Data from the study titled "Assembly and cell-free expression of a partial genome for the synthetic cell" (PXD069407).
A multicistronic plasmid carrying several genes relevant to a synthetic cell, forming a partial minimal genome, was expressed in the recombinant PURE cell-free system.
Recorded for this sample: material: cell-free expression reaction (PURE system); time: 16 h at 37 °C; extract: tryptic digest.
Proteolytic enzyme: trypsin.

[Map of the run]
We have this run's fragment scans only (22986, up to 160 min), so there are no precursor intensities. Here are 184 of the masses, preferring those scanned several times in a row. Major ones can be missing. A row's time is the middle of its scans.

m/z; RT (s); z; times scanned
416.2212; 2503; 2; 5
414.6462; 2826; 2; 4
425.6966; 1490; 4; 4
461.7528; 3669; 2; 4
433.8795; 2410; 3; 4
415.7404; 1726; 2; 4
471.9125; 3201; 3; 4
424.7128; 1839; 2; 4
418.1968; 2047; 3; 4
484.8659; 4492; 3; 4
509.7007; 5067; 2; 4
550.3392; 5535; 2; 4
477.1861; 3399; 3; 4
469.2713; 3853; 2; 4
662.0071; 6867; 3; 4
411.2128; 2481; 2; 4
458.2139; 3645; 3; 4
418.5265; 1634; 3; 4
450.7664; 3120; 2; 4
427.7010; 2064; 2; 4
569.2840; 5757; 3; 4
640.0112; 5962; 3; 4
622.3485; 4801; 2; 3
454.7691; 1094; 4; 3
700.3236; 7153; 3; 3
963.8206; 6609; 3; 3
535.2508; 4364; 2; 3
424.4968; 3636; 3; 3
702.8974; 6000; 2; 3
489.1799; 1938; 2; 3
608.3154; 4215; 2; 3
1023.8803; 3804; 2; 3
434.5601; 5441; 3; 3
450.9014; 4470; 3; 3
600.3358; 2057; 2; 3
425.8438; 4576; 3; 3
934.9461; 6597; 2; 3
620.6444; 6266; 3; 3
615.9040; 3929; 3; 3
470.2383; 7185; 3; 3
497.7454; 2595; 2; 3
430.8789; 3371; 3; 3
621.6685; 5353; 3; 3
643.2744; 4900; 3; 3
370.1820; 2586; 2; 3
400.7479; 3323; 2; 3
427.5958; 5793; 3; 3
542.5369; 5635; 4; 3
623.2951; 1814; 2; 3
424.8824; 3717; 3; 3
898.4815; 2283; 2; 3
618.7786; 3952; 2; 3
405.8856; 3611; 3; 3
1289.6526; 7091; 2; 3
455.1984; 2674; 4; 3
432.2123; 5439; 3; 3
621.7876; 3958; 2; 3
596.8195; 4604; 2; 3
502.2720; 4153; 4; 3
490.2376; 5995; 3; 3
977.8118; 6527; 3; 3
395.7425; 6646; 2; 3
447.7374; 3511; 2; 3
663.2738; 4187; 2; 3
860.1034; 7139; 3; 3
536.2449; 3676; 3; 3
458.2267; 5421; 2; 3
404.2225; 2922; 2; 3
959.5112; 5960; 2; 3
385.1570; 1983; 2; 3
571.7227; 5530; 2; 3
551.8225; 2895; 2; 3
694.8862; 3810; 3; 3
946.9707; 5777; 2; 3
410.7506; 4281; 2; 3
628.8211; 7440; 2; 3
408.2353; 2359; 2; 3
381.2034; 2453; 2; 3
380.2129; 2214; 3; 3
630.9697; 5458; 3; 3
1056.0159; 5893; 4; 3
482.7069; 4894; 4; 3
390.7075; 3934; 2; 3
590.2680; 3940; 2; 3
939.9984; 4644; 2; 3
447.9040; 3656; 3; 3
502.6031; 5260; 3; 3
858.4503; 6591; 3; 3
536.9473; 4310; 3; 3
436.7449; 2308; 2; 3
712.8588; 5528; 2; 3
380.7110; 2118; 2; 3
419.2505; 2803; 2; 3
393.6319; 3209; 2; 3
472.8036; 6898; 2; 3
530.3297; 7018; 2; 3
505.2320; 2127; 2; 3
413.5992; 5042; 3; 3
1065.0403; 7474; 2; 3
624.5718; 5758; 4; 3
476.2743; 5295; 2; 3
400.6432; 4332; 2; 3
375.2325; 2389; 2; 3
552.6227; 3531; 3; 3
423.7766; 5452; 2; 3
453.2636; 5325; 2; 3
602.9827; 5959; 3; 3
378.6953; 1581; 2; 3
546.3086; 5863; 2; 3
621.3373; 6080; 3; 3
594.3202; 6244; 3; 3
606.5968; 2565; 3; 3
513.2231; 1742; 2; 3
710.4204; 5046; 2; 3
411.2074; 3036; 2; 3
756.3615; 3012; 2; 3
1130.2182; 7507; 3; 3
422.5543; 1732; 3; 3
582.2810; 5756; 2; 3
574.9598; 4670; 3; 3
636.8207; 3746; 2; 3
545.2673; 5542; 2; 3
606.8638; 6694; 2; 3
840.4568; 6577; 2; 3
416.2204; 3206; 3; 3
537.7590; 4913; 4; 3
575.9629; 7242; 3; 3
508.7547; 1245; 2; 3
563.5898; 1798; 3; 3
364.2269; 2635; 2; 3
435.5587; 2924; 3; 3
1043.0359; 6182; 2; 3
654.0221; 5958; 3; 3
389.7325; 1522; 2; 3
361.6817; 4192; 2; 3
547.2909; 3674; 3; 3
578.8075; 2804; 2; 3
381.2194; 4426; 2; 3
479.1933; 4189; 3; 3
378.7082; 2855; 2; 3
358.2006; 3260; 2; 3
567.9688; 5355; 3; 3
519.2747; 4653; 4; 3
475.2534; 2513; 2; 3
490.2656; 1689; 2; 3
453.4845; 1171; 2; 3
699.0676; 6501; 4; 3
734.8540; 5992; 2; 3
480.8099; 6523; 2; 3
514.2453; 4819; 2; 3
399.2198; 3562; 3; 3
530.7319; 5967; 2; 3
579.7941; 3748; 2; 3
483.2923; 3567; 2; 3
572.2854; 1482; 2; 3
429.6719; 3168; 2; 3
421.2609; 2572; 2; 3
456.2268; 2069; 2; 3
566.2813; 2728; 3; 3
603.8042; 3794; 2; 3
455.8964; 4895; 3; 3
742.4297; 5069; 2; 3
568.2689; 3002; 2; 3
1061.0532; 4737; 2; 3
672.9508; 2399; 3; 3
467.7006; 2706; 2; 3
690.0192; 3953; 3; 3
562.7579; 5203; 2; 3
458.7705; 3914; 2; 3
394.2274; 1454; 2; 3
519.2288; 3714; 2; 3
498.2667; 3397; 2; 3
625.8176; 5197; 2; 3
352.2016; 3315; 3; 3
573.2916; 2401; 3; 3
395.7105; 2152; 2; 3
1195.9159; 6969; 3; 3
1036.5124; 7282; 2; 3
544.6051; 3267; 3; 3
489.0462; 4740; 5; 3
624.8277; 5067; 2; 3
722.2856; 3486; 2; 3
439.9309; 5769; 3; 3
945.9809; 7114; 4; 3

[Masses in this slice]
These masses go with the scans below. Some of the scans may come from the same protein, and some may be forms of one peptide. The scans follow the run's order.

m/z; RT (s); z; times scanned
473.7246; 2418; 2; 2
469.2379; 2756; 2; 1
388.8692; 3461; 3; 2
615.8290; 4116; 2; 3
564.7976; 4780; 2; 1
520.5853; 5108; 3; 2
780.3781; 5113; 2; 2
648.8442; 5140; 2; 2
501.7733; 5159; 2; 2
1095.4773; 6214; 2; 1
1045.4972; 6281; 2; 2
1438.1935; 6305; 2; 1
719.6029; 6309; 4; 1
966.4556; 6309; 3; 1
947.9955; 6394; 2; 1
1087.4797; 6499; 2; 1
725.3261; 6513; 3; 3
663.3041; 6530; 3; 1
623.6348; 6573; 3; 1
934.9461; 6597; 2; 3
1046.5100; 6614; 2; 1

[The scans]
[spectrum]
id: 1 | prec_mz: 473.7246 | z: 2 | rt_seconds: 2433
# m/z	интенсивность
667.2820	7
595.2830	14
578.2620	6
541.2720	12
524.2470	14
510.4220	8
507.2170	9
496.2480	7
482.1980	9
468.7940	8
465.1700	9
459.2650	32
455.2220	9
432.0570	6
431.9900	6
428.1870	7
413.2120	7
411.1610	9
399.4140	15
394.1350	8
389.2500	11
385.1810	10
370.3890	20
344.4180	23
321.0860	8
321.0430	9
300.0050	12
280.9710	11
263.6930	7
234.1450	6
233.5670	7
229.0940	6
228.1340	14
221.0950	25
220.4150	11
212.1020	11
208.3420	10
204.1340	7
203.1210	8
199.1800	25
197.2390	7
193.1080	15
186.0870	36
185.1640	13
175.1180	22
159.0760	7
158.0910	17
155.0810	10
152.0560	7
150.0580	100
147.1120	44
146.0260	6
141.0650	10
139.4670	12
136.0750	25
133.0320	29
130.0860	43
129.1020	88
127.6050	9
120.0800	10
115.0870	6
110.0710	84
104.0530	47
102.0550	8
Ion assignments: 150.06 y1 | 221.10 y2 | 228.13 b2 | 413.21 b4 | 541.27 b6 | 524.25 b6-NH3 | 595.28 b7-NH3 | 104.05 Imm-M
Interpretation: INNAGAANAM (0.99)
From: Glycerol-3-phosphate acyltransferase (plsB, P0A7A7, Escherichia coli)

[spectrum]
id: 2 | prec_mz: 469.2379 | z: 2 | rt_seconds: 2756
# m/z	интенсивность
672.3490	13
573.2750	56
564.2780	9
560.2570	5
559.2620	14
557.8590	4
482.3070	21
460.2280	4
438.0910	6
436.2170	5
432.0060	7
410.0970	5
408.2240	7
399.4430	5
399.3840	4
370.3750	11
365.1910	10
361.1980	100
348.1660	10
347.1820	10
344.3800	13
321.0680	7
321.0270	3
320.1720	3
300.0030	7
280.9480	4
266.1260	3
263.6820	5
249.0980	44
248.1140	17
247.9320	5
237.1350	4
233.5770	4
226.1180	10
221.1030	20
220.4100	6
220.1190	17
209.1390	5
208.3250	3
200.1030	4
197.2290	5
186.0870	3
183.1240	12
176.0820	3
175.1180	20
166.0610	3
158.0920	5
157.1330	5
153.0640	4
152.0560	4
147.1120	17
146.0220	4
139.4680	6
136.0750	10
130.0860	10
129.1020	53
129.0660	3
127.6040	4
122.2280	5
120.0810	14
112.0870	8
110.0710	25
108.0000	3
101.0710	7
Ion assignments: 175.12 y1 | 361.20 y2 | 573.28 y4 | 672.35 y5 | 266.13 b2 | 365.19 b3 | 158.09 y1-NH3 | 248.11 b2-H2O | 249.10 b2-NH3 | 347.18 b3-H2O | 348.17 b3-NH3 | 559.26 b5-H2O | 101.07 a1 | 460.23 precursor-H2O++ | 209.14 HV-CO internal | 237.14 HV internal | 110.07 Imm-H | 112.09 Imm-R-NH3
Interpretation: QHVPDWR (0.90)
From: Glycerol-3-phosphate acyltransferase (plsB, P0A7A7, Escherichia coli)

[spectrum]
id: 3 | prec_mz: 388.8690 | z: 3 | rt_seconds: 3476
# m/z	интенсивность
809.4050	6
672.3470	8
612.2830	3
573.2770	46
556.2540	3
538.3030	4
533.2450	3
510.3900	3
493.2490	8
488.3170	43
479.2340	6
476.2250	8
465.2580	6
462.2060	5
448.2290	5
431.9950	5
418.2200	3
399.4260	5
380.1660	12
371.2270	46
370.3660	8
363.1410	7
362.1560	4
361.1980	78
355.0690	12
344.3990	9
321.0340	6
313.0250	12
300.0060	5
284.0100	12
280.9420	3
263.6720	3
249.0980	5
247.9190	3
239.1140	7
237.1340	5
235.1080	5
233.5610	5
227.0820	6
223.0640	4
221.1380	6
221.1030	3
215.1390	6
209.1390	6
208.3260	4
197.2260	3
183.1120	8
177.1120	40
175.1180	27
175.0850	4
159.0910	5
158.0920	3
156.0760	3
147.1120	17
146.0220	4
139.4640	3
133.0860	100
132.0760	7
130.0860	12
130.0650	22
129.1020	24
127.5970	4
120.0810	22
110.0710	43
Relative to scan 2, the neutral mass is about 227.12 Da heavier. Recurring here: that scan's y1, y2, y4 and y5. Shifted by that mass: that scan's b2 to 493.25 (b4 here).
Ion assignments: 175.12 y1 | 361.20 y2 | 476.23 y3 | 573.28 y4 | 672.35 y5 | 809.41 y6 | 493.25 b4 | 158.09 y1-NH3 | 556.25 y4-NH3 | 465.26 a4 | 380.17 NQH internal | 479.23 NQHV internal | 110.07 Imm-H | 159.09 Imm-W
Interpretation: LNQHVPDWR (0.99)
From: Glycerol-3-phosphate acyltransferase (plsB, P0A7A7, Escherichia coli)

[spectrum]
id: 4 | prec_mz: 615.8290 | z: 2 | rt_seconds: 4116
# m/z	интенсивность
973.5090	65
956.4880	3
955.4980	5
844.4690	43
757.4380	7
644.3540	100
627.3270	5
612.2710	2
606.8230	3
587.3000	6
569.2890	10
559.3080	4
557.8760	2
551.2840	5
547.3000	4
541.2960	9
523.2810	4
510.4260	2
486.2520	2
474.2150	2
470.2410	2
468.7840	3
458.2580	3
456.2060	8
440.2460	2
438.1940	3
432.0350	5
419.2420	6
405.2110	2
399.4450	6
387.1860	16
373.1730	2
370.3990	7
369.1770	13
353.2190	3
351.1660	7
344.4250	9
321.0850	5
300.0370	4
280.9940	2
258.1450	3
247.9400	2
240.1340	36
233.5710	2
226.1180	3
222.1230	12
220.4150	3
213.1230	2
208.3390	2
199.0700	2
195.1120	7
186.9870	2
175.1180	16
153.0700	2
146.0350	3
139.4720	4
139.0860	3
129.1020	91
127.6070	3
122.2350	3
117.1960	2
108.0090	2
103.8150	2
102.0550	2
Ion assignments: 175.12 y1 | 419.24 y3 | 547.30 y4 | 644.35 y5 | 757.44 y6 | 844.47 y7 | 973.51 y8 | 258.15 b2 | 387.19 b3 | 474.22 b4 | 587.30 b5 | 627.33 y5-NH3 | 955.50 y8-H2O | 956.49 y8-NH3 | 240.13 b2-H2O | 369.18 b3-H2O | 456.21 b4-H2O | 569.29 b5-H2O | 102.06 a1 | 559.31 a5 | 606.82 precursor-H2O++ | 226.12 PQ internal | 458.26 KESL internal | 470.24 LPQM internal
Interpretation: EKESLPQMLR (0.99)
From: Glycerol-3-phosphate acyltransferase (plsB, P0A7A7, Escherichia coli)

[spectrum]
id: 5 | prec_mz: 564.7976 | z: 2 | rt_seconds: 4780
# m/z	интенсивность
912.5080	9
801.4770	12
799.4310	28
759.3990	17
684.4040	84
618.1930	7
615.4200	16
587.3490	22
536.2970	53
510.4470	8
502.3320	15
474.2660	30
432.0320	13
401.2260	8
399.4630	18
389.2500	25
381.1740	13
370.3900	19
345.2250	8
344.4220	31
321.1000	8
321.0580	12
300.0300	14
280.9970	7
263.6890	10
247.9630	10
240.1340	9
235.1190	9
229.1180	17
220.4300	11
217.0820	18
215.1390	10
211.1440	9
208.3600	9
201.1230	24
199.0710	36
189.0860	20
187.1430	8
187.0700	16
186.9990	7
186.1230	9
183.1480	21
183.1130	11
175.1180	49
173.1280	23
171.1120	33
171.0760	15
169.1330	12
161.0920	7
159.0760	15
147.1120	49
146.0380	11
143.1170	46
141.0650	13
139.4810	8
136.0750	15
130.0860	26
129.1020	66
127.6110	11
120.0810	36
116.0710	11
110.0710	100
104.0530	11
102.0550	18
Ion assignments: 175.12 y1 | 345.23 y3 | 474.27 y4 | 587.35 y5 | 684.40 y6 | 799.43 y7 | 912.51 y8 | 217.08 b2 | 199.07 b2-H2O | 102.06 a1 | 189.09 a2
Interpretation: ESIDPIEAVR (0.99)
From: Glycerol-3-phosphate acyltransferase (plsB, P0A7A7, Escherichia coli)

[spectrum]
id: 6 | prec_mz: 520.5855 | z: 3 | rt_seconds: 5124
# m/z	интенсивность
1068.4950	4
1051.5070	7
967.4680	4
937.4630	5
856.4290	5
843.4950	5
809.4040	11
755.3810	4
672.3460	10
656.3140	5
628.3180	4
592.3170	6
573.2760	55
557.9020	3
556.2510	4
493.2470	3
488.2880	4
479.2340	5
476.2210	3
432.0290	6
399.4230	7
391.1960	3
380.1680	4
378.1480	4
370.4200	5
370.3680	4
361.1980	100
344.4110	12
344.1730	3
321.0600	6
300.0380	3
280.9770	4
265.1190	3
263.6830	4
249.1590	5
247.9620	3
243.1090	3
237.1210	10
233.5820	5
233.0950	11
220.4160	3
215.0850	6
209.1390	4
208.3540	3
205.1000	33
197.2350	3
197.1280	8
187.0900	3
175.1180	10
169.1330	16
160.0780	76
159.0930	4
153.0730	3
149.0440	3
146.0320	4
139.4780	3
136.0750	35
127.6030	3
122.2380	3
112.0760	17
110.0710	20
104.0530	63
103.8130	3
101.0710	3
Against scan 3, this peptide measures about 395.15 Da heavier. Shared peaks include that scan's y1, y2, y3, y4, y5 and y6.
Ion assignments: 175.12 y1 | 361.20 y2 | 476.22 y3 | 573.28 y4 | 672.35 y5 | 809.40 y6 | 937.46 y7 | 1051.51 y8 | 233.10 b2 | 344.17 y2-NH3 | 556.25 y4-NH3 | 215.09 b2-H2O | 378.15 b3-H2O | 205.10 a2 | 169.13 VP-CO internal | 197.13 VP internal | 237.12 TY-CO internal | 243.11 NQ internal | 265.12 TY internal | 380.17 NQH internal | 391.20 YLN internal | 479.23 NQHV internal | 493.25 LNQH internal | 101.07 Imm-Q | 104.05 Imm-M | 110.07 Imm-H | 136.08 Imm-Y | 159.09 Imm-W
Interpretation: MTYLNQHVPDWR (0.99)
From: Glycerol-3-phosphate acyltransferase (plsB, P0A7A7, Escherichia coli)

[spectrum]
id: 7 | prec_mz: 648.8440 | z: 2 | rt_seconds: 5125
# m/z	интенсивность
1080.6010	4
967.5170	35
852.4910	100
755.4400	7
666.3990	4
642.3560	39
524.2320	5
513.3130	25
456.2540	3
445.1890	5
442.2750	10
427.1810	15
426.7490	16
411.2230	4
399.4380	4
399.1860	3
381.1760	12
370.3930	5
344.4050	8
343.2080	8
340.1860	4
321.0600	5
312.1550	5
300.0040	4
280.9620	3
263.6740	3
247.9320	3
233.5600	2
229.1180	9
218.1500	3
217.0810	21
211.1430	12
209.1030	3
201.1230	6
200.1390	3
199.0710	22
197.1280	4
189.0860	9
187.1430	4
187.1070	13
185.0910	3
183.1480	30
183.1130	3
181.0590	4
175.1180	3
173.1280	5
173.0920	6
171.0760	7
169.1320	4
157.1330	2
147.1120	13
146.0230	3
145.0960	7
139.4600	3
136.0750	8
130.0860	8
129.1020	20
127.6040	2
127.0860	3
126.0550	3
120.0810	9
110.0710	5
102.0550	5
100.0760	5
Against scan 5, this peptide measures about 168.09 Da heavier. The peaks in common include scan 5's b2. Shifted by that mass: scan 5's y1 to 343.21 (y3 here), y3 to 513.31 (y5 here), y4 to 642.36 (y6 here), y5 to 755.44 (y7 here), y6 to 852.49 (y8 here).
Ion assignments: 187.11 y2 | 343.21 y3 | 442.28 y4 | 513.31 y5 | 642.36 y6 | 755.44 y7 | 852.49 y8 | 426.75 y8++ | 967.52 y9 | 1080.60 y10 | 217.08 b2 | 445.19 b4 | 199.07 b2-H2O | 312.16 b3-H2O | 427.18 b4-H2O | 524.23 b5-H2O | 102.06 a1 | 189.09 a2 | 173.13 SI-CO internal | 183.11 SI-H2O internal | 183.15 PI-CO internal | 201.12 SI internal | 211.14 PI internal | 229.12 ID internal | 340.19 PIE internal | 411.22 PIEA internal | 456.25 EAVR internal
Interpretation: ESIDPIEAVRPA (0.99)
From: Glycerol-3-phosphate acyltransferase (plsB, P0A7A7, Escherichia coli)

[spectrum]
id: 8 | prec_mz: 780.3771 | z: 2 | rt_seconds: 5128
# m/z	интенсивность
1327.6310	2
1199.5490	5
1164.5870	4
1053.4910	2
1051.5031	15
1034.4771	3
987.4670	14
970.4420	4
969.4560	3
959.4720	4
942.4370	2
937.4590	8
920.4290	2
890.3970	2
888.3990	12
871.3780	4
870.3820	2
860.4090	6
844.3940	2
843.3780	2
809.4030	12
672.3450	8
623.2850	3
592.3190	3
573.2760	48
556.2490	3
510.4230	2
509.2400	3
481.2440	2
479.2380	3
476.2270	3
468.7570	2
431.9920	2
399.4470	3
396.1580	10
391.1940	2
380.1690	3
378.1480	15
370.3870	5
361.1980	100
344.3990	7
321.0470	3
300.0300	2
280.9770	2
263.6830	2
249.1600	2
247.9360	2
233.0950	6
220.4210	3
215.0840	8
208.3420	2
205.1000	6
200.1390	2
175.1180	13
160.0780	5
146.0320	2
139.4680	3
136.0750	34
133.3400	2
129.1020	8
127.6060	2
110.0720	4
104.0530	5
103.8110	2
The same neutral mass as scan 6, at another charge and at about the same time. Recurring here: scan 6's y1, y2, y3, y4, y5, y6, y7 and y8.
Ion assignments: 175.12 y1 | 361.20 y2 | 476.23 y3 | 573.28 y4 | 672.35 y5 | 809.40 y6 | 937.46 y7 | 1051.50 y8 | 1164.59 y9 | 233.10 b2 | 396.16 b3 | 509.24 b4 | 623.29 b5 | 888.40 b7 | 987.47 b8 | 1199.55 b10 | 556.25 y4-NH3 | 920.43 y7-NH3 | 1034.48 y8-NH3 | 215.08 b2-H2O | 378.15 b3-H2O | 870.38 b7-H2O | 871.38 b7-NH3 | 969.46 b8-H2O | 970.44 b8-NH3 | 205.10 a2 | 481.24 a4 | 860.41 a7 | 959.47 a8 | 380.17 NQH internal | 391.19 YLN internal | 479.24 NQHV internal | 104.05 Imm-M | 110.07 Imm-H | 136.08 Imm-Y
Interpretation: MTYLNQHVPDWR (0.99)
From: Glycerol-3-phosphate acyltransferase (plsB, P0A7A7, Escherichia coli)

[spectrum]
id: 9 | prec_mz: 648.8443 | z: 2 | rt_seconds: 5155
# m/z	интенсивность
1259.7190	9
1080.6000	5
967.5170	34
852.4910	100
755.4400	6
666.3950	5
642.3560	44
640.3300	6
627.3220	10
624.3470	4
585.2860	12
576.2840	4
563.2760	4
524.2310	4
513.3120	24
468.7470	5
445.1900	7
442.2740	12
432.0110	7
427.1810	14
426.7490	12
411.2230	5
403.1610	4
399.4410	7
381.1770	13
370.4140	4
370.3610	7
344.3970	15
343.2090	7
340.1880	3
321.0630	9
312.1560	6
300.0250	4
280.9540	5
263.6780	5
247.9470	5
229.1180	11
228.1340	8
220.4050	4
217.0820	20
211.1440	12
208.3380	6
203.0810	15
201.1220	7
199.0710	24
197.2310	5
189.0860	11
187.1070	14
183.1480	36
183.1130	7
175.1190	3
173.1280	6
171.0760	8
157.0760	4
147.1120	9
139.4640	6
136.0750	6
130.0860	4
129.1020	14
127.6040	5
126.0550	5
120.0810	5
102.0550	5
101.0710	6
The same precursor as scan 7. The peaks in common include that scan's y4, y5, y6, y7, y8, y8++, y9 and y10.
Ion assignments: 187.11 y2 | 343.21 y3 | 442.27 y4 | 513.31 y5 | 642.36 y6 | 755.44 y7 | 852.49 y8 | 426.75 y8++ | 967.52 y9 | 1080.60 y10 | 217.08 b2 | 445.19 b4 | 624.35 y6-H2O | 199.07 b2-H2O | 312.16 b3-H2O | 427.18 b4-H2O | 524.23 b5-H2O | 102.06 a1 | 189.09 a2 | 640.33 precursor-NH3++ | 173.13 SI-CO internal | 183.11 SI-H2O internal | 183.15 PI-CO internal | 201.12 SI internal | 211.14 PI internal | 229.12 ID internal | 340.19 PIE internal | 411.22 PIEA internal | 666.40 PIEAVR internal
Interpretation: ESIDPIEAVRPA (0.99)
From: Glycerol-3-phosphate acyltransferase (plsB, P0A7A7, Escherichia coli)

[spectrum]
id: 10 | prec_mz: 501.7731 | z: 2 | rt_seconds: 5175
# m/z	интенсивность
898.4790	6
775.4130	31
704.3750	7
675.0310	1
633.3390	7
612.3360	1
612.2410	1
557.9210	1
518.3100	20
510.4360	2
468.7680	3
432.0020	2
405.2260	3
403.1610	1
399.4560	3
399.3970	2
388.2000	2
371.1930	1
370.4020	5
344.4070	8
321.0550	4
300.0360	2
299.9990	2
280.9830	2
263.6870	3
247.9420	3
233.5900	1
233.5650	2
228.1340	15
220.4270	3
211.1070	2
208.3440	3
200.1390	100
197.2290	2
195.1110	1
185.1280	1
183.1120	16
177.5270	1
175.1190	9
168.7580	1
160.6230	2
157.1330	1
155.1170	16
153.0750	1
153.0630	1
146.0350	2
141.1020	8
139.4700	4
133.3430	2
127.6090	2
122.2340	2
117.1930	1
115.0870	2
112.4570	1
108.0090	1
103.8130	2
Ion assignments: 175.12 y1 | 405.23 y3 | 518.31 y4 | 633.34 y5 | 704.38 y6 | 775.41 y7 | 228.13 b2 | 388.20 y3-NH3 | 211.11 b2-NH3 | 200.14 a2 | 157.13 IA-CO internal | 185.13 IA internal | 371.19 IAAD internal
Interpretation: NIAADLMVR (0.99)
From: Glycerol-3-phosphate acyltransferase (plsB, P0A7A7, Escherichia coli)

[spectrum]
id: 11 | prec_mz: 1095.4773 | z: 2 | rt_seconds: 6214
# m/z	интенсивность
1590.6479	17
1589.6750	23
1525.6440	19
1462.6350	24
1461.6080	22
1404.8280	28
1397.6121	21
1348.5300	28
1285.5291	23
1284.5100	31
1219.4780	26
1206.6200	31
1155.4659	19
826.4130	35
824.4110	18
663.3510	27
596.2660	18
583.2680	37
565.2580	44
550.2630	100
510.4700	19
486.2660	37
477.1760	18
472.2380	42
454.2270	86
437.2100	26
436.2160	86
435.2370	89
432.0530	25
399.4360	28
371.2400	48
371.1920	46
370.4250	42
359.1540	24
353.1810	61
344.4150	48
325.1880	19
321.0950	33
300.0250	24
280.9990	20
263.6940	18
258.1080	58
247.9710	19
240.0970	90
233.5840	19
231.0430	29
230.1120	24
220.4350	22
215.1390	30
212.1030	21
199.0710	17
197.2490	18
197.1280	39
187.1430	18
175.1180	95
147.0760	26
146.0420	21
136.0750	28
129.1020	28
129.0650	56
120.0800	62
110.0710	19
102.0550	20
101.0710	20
Ion assignments: 175.12 y1 | 435.24 y3 | 550.26 y4 | 663.35 y5 | 826.41 y6 | 1348.53 y8 | 1461.61 y9 | 1589.68 y10 | 258.11 b2 | 371.19 b3 | 472.24 b4 | 371.24 y3-CH4SO | 486.27 y4-CH4SO | 1397.61 y9-CH4SO | 240.10 b2-H2O | 353.18 b3-H2O | 454.23 b4-H2O | 583.27 b5-H2O | 824.41 b7-H2O | 102.06 a1 | 230.11 a2 | 187.14 LT-CO internal | 197.13 LT-H2O internal | 215.14 LT internal | 359.15 TEQ internal | 101.07 Imm-Q | 136.08 Imm-Y
Interpretation: EQLTEQLNC[Glutathione]YLDLM[Oxidation]R (0.90)
From: Glycerol-3-phosphate acyltransferase (plsB, P0A7A7, Escherichia coli)

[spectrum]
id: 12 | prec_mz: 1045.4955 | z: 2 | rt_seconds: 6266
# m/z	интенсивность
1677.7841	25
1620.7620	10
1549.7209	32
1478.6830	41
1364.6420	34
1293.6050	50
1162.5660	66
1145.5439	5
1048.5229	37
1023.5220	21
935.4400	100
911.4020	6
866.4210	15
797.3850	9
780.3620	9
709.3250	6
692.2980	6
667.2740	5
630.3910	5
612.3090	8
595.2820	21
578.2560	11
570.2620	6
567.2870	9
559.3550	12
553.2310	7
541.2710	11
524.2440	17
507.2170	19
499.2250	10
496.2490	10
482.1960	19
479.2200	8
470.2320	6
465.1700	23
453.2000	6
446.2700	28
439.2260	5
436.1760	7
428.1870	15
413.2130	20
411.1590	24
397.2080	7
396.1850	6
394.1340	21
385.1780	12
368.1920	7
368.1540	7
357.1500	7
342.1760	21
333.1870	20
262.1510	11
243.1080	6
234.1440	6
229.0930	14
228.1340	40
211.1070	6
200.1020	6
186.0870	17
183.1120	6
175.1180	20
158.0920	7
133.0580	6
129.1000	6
Relative to scan 1, the neutral mass is about 1143.54 Da heavier. Shared peaks include that scan's b2, b4 and b6. Shifted by that mass: scan 1's y1 to 1293.61 (y12 here), y2 to 1364.64 (y13 here).
Ion assignments: 175.12 y1 | 262.15 y2 | 333.19 y3 | 446.27 y4 | 559.36 y5 | 630.39 y6 | 1293.61 y12 | 1364.64 y13 | 1478.68 y14 | 1549.72 y15 | 1620.76 y16 | 1677.78 y17 | 228.13 b2 | 342.18 b3 | 413.21 b4 | 470.23 b5 | 541.27 b6 | 612.31 b7 | 797.39 b9 | 158.09 y1-NH3 | 211.11 b2-NH3 | 396.19 b4-NH3 | 524.24 b6-NH3 | 595.28 b7-NH3 | 709.33 b8-NH3 | 780.36 b9-NH3 | 186.09 NA internal | 200.10 AGA internal | 229.09 NN internal | 243.11 NAG internal | 357.15 NNAG internal
Interpretation: INNAGAANAM[Oxidation]NLCCT[Dehydrated]ALLASR (0.80)
From: Glycerol-3-phosphate acyltransferase (plsB, P0A7A7, Escherichia coli), if the peptide is right

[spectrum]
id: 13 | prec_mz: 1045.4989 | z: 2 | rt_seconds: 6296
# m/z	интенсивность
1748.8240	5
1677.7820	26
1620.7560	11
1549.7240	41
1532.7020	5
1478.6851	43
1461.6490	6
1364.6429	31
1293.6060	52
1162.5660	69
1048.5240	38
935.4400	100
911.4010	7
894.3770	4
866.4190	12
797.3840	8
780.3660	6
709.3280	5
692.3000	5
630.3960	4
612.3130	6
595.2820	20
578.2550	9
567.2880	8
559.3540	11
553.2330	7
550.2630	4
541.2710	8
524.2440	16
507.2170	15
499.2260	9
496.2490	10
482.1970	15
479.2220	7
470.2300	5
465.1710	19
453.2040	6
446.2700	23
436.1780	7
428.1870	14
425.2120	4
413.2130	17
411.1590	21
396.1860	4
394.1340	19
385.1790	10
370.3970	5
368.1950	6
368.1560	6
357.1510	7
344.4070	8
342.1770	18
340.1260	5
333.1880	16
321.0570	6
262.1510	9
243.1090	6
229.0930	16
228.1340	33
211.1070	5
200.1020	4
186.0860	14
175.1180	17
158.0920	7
Against scan 1, the neutral mass is about 1143.55 Da heavier. Shared peaks include scan 1's b2, b4 and b6. Shifted by that mass: that scan's y1 to 1293.61 (y12 here), y2 to 1364.64 (y13 here).
Ion assignments: 175.12 y1 | 262.15 y2 | 333.19 y3 | 446.27 y4 | 559.35 y5 | 630.40 y6 | 1293.61 y12 | 1364.64 y13 | 1478.69 y14 | 1549.72 y15 | 1620.76 y16 | 1677.78 y17 | 1748.82 y18 | 228.13 b2 | 342.18 b3 | 413.21 b4 | 470.23 b5 | 541.27 b6 | 612.31 b7 | 797.38 b9 | 158.09 y1-NH3 | 1461.65 y14-NH3 | 1532.70 y15-NH3 | 211.11 b2-NH3 | 396.19 b4-NH3 | 453.20 b5-NH3 | 524.24 b6-NH3 | 595.28 b7-NH3 | 709.33 b8-NH3 | 780.37 b9-NH3 | 186.09 NA internal | 200.10 AGA internal | 229.09 NN internal | 243.11 NAG internal | 357.15 NNAG internal
Interpretation: INNAGAANAM[Oxidation]NLCCT[Dehydrated]ALLASR (0.80)
From: Glycerol-3-phosphate acyltransferase (plsB, P0A7A7, Escherichia coli), if the peptide is right

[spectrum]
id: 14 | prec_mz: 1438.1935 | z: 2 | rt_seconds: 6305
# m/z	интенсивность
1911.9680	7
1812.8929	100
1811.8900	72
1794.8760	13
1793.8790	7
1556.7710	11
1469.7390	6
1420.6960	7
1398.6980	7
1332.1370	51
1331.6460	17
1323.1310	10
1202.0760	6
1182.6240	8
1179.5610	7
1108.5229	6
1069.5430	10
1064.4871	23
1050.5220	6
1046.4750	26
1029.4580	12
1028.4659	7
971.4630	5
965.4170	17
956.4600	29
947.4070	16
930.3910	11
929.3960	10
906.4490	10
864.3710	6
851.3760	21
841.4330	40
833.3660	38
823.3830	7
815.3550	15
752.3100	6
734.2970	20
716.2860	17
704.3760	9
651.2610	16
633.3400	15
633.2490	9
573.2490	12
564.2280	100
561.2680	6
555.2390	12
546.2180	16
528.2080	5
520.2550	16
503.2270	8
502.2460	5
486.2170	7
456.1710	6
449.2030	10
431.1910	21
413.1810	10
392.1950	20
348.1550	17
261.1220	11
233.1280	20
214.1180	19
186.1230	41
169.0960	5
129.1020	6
Ion assignments: 392.20 y3 | 520.26 y4 | 633.34 y5 | 704.38 y6 | 841.43 y7 | 956.46 y8 | 1069.54 y9 | 1182.62 y10 | 1398.70 y12 | 1469.74 y13 | 1556.77 y14 | 1811.89 y17 | 906.45 y17++ | 1331.65 y25++ | 214.12 b2 | 561.27 b5 | 864.37 b8 | 965.42 b9 | 1064.49 b10 | 129.10 y1-H2O | 502.25 y4-H2O | 503.23 y4-NH3 | 1793.88 y17-H2O | 1794.88 y17-NH3 | 1323.13 y25-NH3++ | 947.41 b9-H2O | 1046.48 b10-H2O | 186.12 a2 | 233.13 PY-CO internal | 261.12 PY internal | 348.16 PYS internal | 449.20 PYST internal | 564.23 PYSTD internal | 651.26 PYSTDS internal | 1332.14 y25++ iso1 | 1812.89 y17 iso1
Interpretation: NVPYSTDSTVPSASASELIDHALQMNK (0.99)
From: Glycerol-3-phosphate acyltransferase (plsB, P0A7A7, Escherichia coli)

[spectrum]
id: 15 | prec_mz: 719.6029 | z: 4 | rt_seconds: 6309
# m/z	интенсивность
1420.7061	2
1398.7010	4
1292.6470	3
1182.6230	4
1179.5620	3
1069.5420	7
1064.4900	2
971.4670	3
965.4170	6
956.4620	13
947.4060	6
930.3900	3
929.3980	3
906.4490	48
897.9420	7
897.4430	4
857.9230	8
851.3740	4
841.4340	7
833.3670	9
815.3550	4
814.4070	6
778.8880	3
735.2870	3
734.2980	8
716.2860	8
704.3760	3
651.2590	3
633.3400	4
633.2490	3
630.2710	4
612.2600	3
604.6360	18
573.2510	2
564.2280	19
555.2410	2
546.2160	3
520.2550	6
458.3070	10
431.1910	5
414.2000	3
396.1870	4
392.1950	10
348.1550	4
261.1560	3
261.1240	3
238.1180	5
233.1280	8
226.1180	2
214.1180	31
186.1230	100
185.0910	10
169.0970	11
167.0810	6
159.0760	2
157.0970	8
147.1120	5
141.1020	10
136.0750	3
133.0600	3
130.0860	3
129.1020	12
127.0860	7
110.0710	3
Same neutral mass as scan 14, at another charge and at about the same time. The peaks in common include that scan's y5, y6, y7, y8, y9, y10, y12 and y17++.
Ion assignments: 147.11 y1 | 261.16 y2 | 392.20 y3 | 520.26 y4 | 633.34 y5 | 704.38 y6 | 841.43 y7 | 956.46 y8 | 1069.54 y9 | 1182.62 y10 | 1398.70 y12 | 778.89 y14++ | 814.41 y15++ | 857.92 y16++ | 906.45 y17++ | 604.64 y17+++ | 214.12 b2 | 965.42 b9 | 1064.49 b10 | 129.10 y1-H2O | 130.09 y1-NH3 | 897.44 y17-H2O++ | 897.94 y17-NH3++ | 947.41 b9-H2O | 186.12 a2 | 157.10 PS-CO internal | 159.08 SA internal | 167.08 PS-H2O internal | 185.09 PS internal | 233.13 PY-CO internal | 261.12 PY internal | 348.16 PYS internal | 414.20 PSASA internal | 564.23 PYSTD internal | 651.26 PYSTDS internal | 110.07 Imm-H | 136.08 Imm-Y
Interpretation: NVPYSTDSTVPSASASELIDHALQMNK (0.99)
From: Glycerol-3-phosphate acyltransferase (plsB, P0A7A7, Escherichia coli)

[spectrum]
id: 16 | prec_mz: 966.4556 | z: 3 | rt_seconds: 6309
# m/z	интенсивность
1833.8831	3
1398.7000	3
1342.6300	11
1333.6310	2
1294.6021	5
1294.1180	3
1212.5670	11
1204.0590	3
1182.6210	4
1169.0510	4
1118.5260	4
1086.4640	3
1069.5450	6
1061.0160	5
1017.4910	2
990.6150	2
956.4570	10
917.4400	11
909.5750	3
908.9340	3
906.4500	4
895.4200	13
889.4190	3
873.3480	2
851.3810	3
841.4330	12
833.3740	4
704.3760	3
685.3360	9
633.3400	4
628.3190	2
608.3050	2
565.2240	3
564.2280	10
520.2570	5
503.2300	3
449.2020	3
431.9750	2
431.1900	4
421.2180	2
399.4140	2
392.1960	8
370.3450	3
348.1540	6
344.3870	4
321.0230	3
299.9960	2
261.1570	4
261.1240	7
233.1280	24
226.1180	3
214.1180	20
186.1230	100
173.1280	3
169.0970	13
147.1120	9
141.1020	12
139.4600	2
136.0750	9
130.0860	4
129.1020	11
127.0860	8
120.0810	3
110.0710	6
Against scan 15, this peptide measures about 21.96 Da heavier. Shared peaks include that scan's y3, y4, y5, y6, y7, y8, y9 and y10. Moved by the same mass, divided by the ion's charge: that scan's y17++ to 917.44.
Ion assignments: 147.11 y1 | 261.16 y2 | 392.20 y3 | 520.26 y4 | 633.34 y5 | 704.38 y6 | 841.43 y7 | 421.22 y7++ | 956.46 y8 | 1069.55 y9 | 1182.62 y10 | 1333.63 y11 | 1833.88 y17 | 917.44 y17++ | 1017.49 y19++ | 1061.02 y20++ | 1118.53 y21++ | 1169.05 y22++ | 1212.57 y23++ | 1294.12 y24++ | 1342.63 y25++ | 895.42 y25+++ | 214.12 b2 | 129.10 y1-H2O | 130.09 y1-NH3 | 503.23 y4-NH3 | 908.93 y17-NH3++ | 1204.06 y23-NH3++ | 186.12 a2 | 233.13 PY-CO internal | 261.12 PY internal | 348.15 PYS internal | 449.20 PYST internal | 564.23 PYSTD internal | 110.07 Imm-H | 136.08 Imm-Y
Interpretation: NVPYSTDSTVPSASASELIDHALQMNK with a sodium ion in place of a proton (+21.982 Da); the site is not settled (0.90)
From: Glycerol-3-phosphate acyltransferase (plsB, P0A7A7, Escherichia coli)

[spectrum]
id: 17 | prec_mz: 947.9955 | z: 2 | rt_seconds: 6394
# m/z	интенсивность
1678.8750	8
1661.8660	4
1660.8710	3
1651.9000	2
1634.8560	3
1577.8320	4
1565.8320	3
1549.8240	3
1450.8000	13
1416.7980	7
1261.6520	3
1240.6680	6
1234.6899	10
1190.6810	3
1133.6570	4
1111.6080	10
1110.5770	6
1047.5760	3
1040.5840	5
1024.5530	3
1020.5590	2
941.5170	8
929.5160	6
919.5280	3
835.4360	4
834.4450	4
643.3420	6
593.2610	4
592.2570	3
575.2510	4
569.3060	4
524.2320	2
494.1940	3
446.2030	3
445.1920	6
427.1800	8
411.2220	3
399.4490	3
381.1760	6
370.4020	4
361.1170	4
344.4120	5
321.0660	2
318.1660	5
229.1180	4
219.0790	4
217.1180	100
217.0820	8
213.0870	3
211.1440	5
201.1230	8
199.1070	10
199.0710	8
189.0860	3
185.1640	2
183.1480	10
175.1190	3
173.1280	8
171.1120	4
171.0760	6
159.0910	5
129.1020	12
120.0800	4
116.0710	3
Compared with scan 9, the neutral mass is about 598.30 Da heavier. The peaks in common include scan 9's b2 and b4. Shifted by that mass: scan 9's y3 to 941.52 (y8 here), y4 to 1040.58 (y9 here), y6 to 1240.67 (y11 here), y8 to 1450.80 (y13 here), y9 to 1565.83 (y14 here).
Ion assignments: 217.12 y2 | 318.17 y3 | 941.52 y8 | 1040.58 y9 | 1240.67 y11 | 1450.80 y13 | 1565.83 y14 | 217.08 b2 | 445.19 b4 | 1110.58 b10 | 1577.83 b14 | 1678.88 b15 | 199.11 y2-H2O | 199.07 b2-H2O | 427.18 b4-H2O | 524.23 b5-H2O | 1261.65 b12-NH3 | 1660.87 b15-H2O | 1661.87 b15-NH3 | 189.09 a2 | 171.11 AV internal | 173.13 SI-CO internal | 183.15 PI-CO internal | 201.12 SI internal | 211.14 PI internal | 213.09 DP internal | 229.12 ID internal | 411.22 PIEA internal | 569.31 PAWLT internal | 159.09 Imm-W
Interpretation: ESIDPIEAVRPAWLTPT (0.99)
From: Glycerol-3-phosphate acyltransferase (plsB, P0A7A7, Escherichia coli)

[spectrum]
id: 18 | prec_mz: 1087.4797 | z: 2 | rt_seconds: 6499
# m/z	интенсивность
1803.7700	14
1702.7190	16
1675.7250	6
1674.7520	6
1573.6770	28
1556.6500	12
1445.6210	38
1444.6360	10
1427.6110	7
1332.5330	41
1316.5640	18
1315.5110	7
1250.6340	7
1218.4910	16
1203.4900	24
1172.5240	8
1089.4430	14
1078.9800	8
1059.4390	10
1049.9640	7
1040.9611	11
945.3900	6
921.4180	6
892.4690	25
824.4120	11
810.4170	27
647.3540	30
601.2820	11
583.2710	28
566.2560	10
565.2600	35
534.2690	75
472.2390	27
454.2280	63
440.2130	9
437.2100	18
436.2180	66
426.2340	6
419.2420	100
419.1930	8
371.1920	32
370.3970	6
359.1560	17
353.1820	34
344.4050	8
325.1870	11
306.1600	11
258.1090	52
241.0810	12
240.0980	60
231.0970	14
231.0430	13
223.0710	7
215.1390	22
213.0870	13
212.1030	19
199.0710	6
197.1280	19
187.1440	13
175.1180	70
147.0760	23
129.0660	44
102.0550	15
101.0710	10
Relative to scan 11, the neutral mass is about 16.00 Da lighter. Shared peaks include scan 11's b2, b3, b4 and y1. Shifted by that mass: scan 11's y3 to 419.24, y4 to 534.27, y5 to 647.35, y6 to 810.42, y8 to 1332.53.
Ion assignments: 175.12 y1 | 306.16 y2 | 419.24 y3 | 534.27 y4 | 647.35 y5 | 810.42 y6 | 1218.49 y7 | 1332.53 y8 | 1445.62 y9 | 1573.68 y10 | 1702.72 y11 | 1803.77 y12 | 258.11 b2 | 371.19 b3 | 472.24 b4 | 601.28 b5 | 1315.51 y8-NH3 | 1427.61 y9-H2O | 1556.65 y10-NH3 | 240.10 b2-H2O | 241.08 b2-NH3 | 353.18 b3-H2O | 454.23 b4-H2O | 583.27 b5-H2O | 824.41 b7-H2O | 102.06 a1 | 187.14 LT-CO internal | 197.13 LT-H2O internal | 213.09 TE-H2O internal | 215.14 LT internal | 231.10 TE internal | 359.16 TEQ internal | 101.07 Imm-Q
Interpretation: EQLTEQLNC[Glutathione]YLDLMR (0.90)
From: Glycerol-3-phosphate acyltransferase (plsB, P0A7A7, Escherichia coli)

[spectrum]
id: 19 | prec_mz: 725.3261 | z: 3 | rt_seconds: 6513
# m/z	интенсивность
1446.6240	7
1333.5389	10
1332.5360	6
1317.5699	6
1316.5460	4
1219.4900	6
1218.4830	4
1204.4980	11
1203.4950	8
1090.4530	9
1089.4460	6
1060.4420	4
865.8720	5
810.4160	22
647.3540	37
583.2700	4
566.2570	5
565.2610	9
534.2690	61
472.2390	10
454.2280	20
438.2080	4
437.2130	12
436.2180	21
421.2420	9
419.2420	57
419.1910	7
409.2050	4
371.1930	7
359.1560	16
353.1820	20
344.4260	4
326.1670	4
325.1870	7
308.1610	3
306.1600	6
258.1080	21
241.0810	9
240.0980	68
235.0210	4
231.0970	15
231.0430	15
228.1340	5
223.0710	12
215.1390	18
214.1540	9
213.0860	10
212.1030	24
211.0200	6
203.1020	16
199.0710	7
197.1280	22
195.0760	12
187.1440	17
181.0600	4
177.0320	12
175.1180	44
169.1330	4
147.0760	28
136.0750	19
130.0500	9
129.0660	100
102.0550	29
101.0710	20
The same neutral mass as scan 18, in a different charge state and at about the same time. The peaks in common include that scan's y1, y2, y3, y4, y5, y6, y7 and y8.
Ion assignments: 175.12 y1 | 306.16 y2 | 419.24 y3 | 534.27 y4 | 647.35 y5 | 810.42 y6 | 1218.48 y7 | 1332.54 y8 | 258.11 b2 | 371.19 b3 | 472.24 b4 | 240.10 b2-H2O | 241.08 b2-NH3 | 353.18 b3-H2O | 454.23 b4-H2O | 583.27 b5-H2O | 102.06 a1 | 187.14 LT-CO internal | 197.13 LT-H2O internal | 203.10 TE-CO internal | 213.09 TE-H2O internal | 215.14 LT internal | 228.13 LN internal | 231.10 TE internal | 359.16 TEQ internal | 101.07 Imm-Q | 136.08 Imm-Y
Interpretation: EQLTEQLNC[Glutathione]YLDLMR (0.90)
From: Glycerol-3-phosphate acyltransferase (plsB, P0A7A7, Escherichia coli)

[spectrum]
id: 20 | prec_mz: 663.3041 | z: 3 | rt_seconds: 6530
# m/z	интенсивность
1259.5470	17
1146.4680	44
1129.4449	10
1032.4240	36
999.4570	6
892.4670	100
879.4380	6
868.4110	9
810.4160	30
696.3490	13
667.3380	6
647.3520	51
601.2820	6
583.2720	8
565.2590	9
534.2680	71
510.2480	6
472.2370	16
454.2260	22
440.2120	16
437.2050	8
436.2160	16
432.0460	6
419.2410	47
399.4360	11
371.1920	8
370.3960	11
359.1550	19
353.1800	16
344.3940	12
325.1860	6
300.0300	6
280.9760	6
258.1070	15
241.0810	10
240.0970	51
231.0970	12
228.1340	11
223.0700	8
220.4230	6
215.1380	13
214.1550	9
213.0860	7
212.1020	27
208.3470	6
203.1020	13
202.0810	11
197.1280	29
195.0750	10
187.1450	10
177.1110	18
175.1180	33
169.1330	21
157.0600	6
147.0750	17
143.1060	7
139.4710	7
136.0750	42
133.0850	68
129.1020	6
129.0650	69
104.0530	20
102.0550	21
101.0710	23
Compared with scan 18, the neutral mass is about 186.05 Da lighter. Shared peaks include scan 18's b3, b4, b5, y1, y3, y4, y5 and y6. Moved by the same mass: scan 18's y7 to 1032.42, y8 to 1146.47, y9 to 1259.55.
Ion assignments: 175.12 y1 | 419.24 y3 | 534.27 y4 | 647.35 y5 | 810.42 y6 | 1032.42 y7 | 1146.47 y8 | 1259.55 y9 | 258.11 b2 | 371.19 b3 | 472.24 b4 | 601.28 b5 | 1129.44 y8-NH3 | 240.10 b2-H2O | 241.08 b2-NH3 | 353.18 b3-H2O | 454.23 b4-H2O | 583.27 b5-H2O | 102.06 a1 | 187.15 LT-CO internal | 197.13 LT-H2O internal | 203.10 TE-CO internal | 213.09 TE-H2O internal | 215.14 LT internal | 228.13 LN internal | 231.10 TE internal | 359.16 TEQ internal | 101.07 Imm-Q | 104.05 Imm-M | 136.08 Imm-Y
Interpretation: EQLTEQLNC[Cysteinyl]YLDLMR (0.90)
From: Glycerol-3-phosphate acyltransferase (plsB, P0A7A7, Escherichia coli)

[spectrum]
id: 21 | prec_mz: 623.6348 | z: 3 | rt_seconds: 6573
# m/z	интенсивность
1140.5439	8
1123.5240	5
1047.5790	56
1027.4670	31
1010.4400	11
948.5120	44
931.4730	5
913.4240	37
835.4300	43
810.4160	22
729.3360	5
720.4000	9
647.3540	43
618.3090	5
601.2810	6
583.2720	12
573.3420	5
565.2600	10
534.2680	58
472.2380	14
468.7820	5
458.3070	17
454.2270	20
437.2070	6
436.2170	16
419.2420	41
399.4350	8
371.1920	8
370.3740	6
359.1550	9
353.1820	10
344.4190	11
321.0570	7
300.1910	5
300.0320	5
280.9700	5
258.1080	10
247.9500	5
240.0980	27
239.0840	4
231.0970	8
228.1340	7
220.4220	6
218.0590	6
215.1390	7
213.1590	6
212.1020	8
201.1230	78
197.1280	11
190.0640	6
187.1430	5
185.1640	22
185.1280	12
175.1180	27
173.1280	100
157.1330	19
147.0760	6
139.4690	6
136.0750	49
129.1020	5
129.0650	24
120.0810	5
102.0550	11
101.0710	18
Compared with scan 20, the neutral mass is about 119.01 Da lighter. The peaks in common include scan 20's b3, b4, b5, y1, y3, y4, y5 and y6. Shifted by that mass: that scan's y7 to 913.42, y8 to 1027.47, y9 to 1140.54.
Ion assignments: 175.12 y1 | 419.24 y3 | 534.27 y4 | 647.35 y5 | 810.42 y6 | 913.42 y7 | 1027.47 y8 | 1140.54 y9 | 258.11 b2 | 371.19 b3 | 472.24 b4 | 601.28 b5 | 729.34 b6 | 1010.44 y8-NH3 | 1123.52 y9-NH3 | 240.10 b2-H2O | 353.18 b3-H2O | 454.23 b4-H2O | 583.27 b5-H2O | 102.06 a1 | 187.14 LT-CO internal | 190.06 NC-CO internal | 197.13 LT-H2O internal | 215.14 LT internal | 218.06 NC internal | 228.13 LN internal | 231.10 TE internal | 359.16 TEQ internal | 101.07 Imm-Q | 136.08 Imm-Y
Interpretation: EQLTEQLNCYLDLMR (0.99)
From: Glycerol-3-phosphate acyltransferase (plsB, P0A7A7, Escherichia coli)
Further peaks fit a co-eluting peptide: TVVIDFDIGLR, charge 2, m/z 624.35; its peaks: 201.12 b2 | 300.19 b3 | 458.31 y4 | 720.40 y6 | 835.43 y7 | 948.51 y8 | 1047.58 y9

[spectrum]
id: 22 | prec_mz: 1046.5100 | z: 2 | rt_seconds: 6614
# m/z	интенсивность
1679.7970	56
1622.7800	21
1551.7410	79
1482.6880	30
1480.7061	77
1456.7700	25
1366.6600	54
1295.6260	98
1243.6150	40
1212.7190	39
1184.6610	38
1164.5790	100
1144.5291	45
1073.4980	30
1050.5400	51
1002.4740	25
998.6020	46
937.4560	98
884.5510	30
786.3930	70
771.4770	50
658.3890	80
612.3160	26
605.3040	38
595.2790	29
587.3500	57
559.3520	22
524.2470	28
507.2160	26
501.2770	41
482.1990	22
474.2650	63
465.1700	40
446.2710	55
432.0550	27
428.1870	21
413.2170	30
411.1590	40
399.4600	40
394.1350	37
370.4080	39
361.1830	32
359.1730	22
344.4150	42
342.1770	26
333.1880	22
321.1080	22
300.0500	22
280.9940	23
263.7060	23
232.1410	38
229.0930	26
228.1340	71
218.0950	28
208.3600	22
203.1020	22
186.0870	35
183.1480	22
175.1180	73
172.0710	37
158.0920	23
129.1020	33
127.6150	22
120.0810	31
Relative to scan 1, this peptide measures about 1145.57 Da heavier. Shared peaks include that scan's b2 and b4. Moved by the same mass: scan 1's y1 to 1295.63 (y12 here), y2 to 1366.66 (y13 here).
Ion assignments: 175.12 y1 | 333.19 y3 | 446.27 y4 | 559.35 y5 | 937.46 y9 | 1050.54 y10 | 1164.58 y11 | 1295.63 y12 | 1366.66 y13 | 1480.71 y14 | 1551.74 y15 | 1622.78 y16 | 1679.80 y17 | 228.13 b2 | 342.18 b3 | 413.22 b4 | 158.09 y1-NH3 | 524.25 b6-NH3 | 595.28 b7-NH3 | 186.09 NA internal | 229.09 NN internal | 359.17 MNL internal
Interpretation: INNAGAANAMNLCCTALLASR (0.99)
From: Glycerol-3-phosphate acyltransferase (plsB, P0A7A7, Escherichia coli)

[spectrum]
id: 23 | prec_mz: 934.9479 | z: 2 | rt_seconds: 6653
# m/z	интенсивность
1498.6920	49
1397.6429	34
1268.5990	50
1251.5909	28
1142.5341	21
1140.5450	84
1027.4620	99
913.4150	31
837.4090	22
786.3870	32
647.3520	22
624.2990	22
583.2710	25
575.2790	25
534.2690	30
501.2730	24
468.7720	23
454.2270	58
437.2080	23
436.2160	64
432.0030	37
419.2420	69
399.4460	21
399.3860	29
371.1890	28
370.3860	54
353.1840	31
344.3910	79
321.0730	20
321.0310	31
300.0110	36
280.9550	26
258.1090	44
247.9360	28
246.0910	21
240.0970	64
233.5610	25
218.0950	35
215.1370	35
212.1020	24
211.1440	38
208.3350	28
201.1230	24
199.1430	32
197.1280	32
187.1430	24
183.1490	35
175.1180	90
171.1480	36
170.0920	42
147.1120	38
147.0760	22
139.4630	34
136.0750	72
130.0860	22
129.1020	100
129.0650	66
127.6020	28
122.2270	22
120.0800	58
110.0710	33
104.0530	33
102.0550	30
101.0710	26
Same neutral mass as scan 21, at another charge. Recurring here: scan 21's b3, y1, y3, y4, y5, y7, y8 and y9.
Ion assignments: 175.12 y1 | 419.24 y3 | 534.27 y4 | 647.35 y5 | 913.42 y7 | 1027.46 y8 | 1140.55 y9 | 1268.60 y10 | 1397.64 y11 | 1498.69 y12 | 258.11 b2 | 371.19 b3 | 1251.59 y10-NH3 | 240.10 b2-H2O | 353.18 b3-H2O | 454.23 b4-H2O | 583.27 b5-H2O | 102.06 a1 | 101.07 Imm-Q | 104.05 Imm-M | 136.08 Imm-Y
Interpretation: EQLTEQLNCYLDLMR (0.99)
From: Glycerol-3-phosphate acyltransferase (plsB, P0A7A7, Escherichia coli)

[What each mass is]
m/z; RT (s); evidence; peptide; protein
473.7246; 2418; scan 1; INNAGAANAM; plsB
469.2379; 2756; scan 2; QHVPDWR; plsB
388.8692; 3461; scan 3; LNQHVPDWR; plsB
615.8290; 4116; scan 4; EKESLPQMLR; plsB
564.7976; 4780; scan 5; ESIDPIEAVR; plsB
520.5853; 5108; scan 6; MTYLNQHVPDWR; plsB
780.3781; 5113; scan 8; MTYLNQHVPDWR; plsB
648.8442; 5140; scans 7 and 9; ESIDPIEAVRPA; plsB
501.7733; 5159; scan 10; NIAADLMVR; plsB
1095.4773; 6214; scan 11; EQLTEQLNC[Glutathione]YLDLM[Oxidation]R; plsB
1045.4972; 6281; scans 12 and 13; INNAGAANAM[Oxidation]NLCCT[Dehydrated]ALLASR (uncertain); plsB, if the peptide is right
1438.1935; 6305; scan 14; NVPYSTDSTVPSASASELIDHALQMNK; plsB
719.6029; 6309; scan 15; NVPYSTDSTVPSASASELIDHALQMNK; plsB
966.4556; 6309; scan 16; NVPYSTDSTVPSASASELIDHALQMNK plus a sodium ion in place of a proton (+21.982 Da), site not determined; plsB
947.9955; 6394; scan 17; ESIDPIEAVRPAWLTPT; plsB
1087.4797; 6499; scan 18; EQLTEQLNC[Glutathione]YLDLMR; plsB
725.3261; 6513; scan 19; EQLTEQLNC[Glutathione]YLDLMR; plsB
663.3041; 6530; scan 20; EQLTEQLNC[Cysteinyl]YLDLMR; plsB
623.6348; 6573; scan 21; EQLTEQLNCYLDLMR; plsB
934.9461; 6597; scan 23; EQLTEQLNCYLDLMR; plsB
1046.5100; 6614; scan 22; INNAGAANAMNLCCTALLASR; plsB

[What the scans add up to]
- Scans 1, 2, 3, 4, 5, 6, 7, 8, 9, 10, 11, 14, 15, 16, 17, 18, 19, 20, 21, 22 and 23: 12 peptides of Glycerol-3-phosphate acyltransferase (plsB, P0A7A7, Escherichia coli). These scans cover residues 445-454, 476-504, 507-536 and 543-584 of its 807 residues. Scans 12 and 13 may belong here too.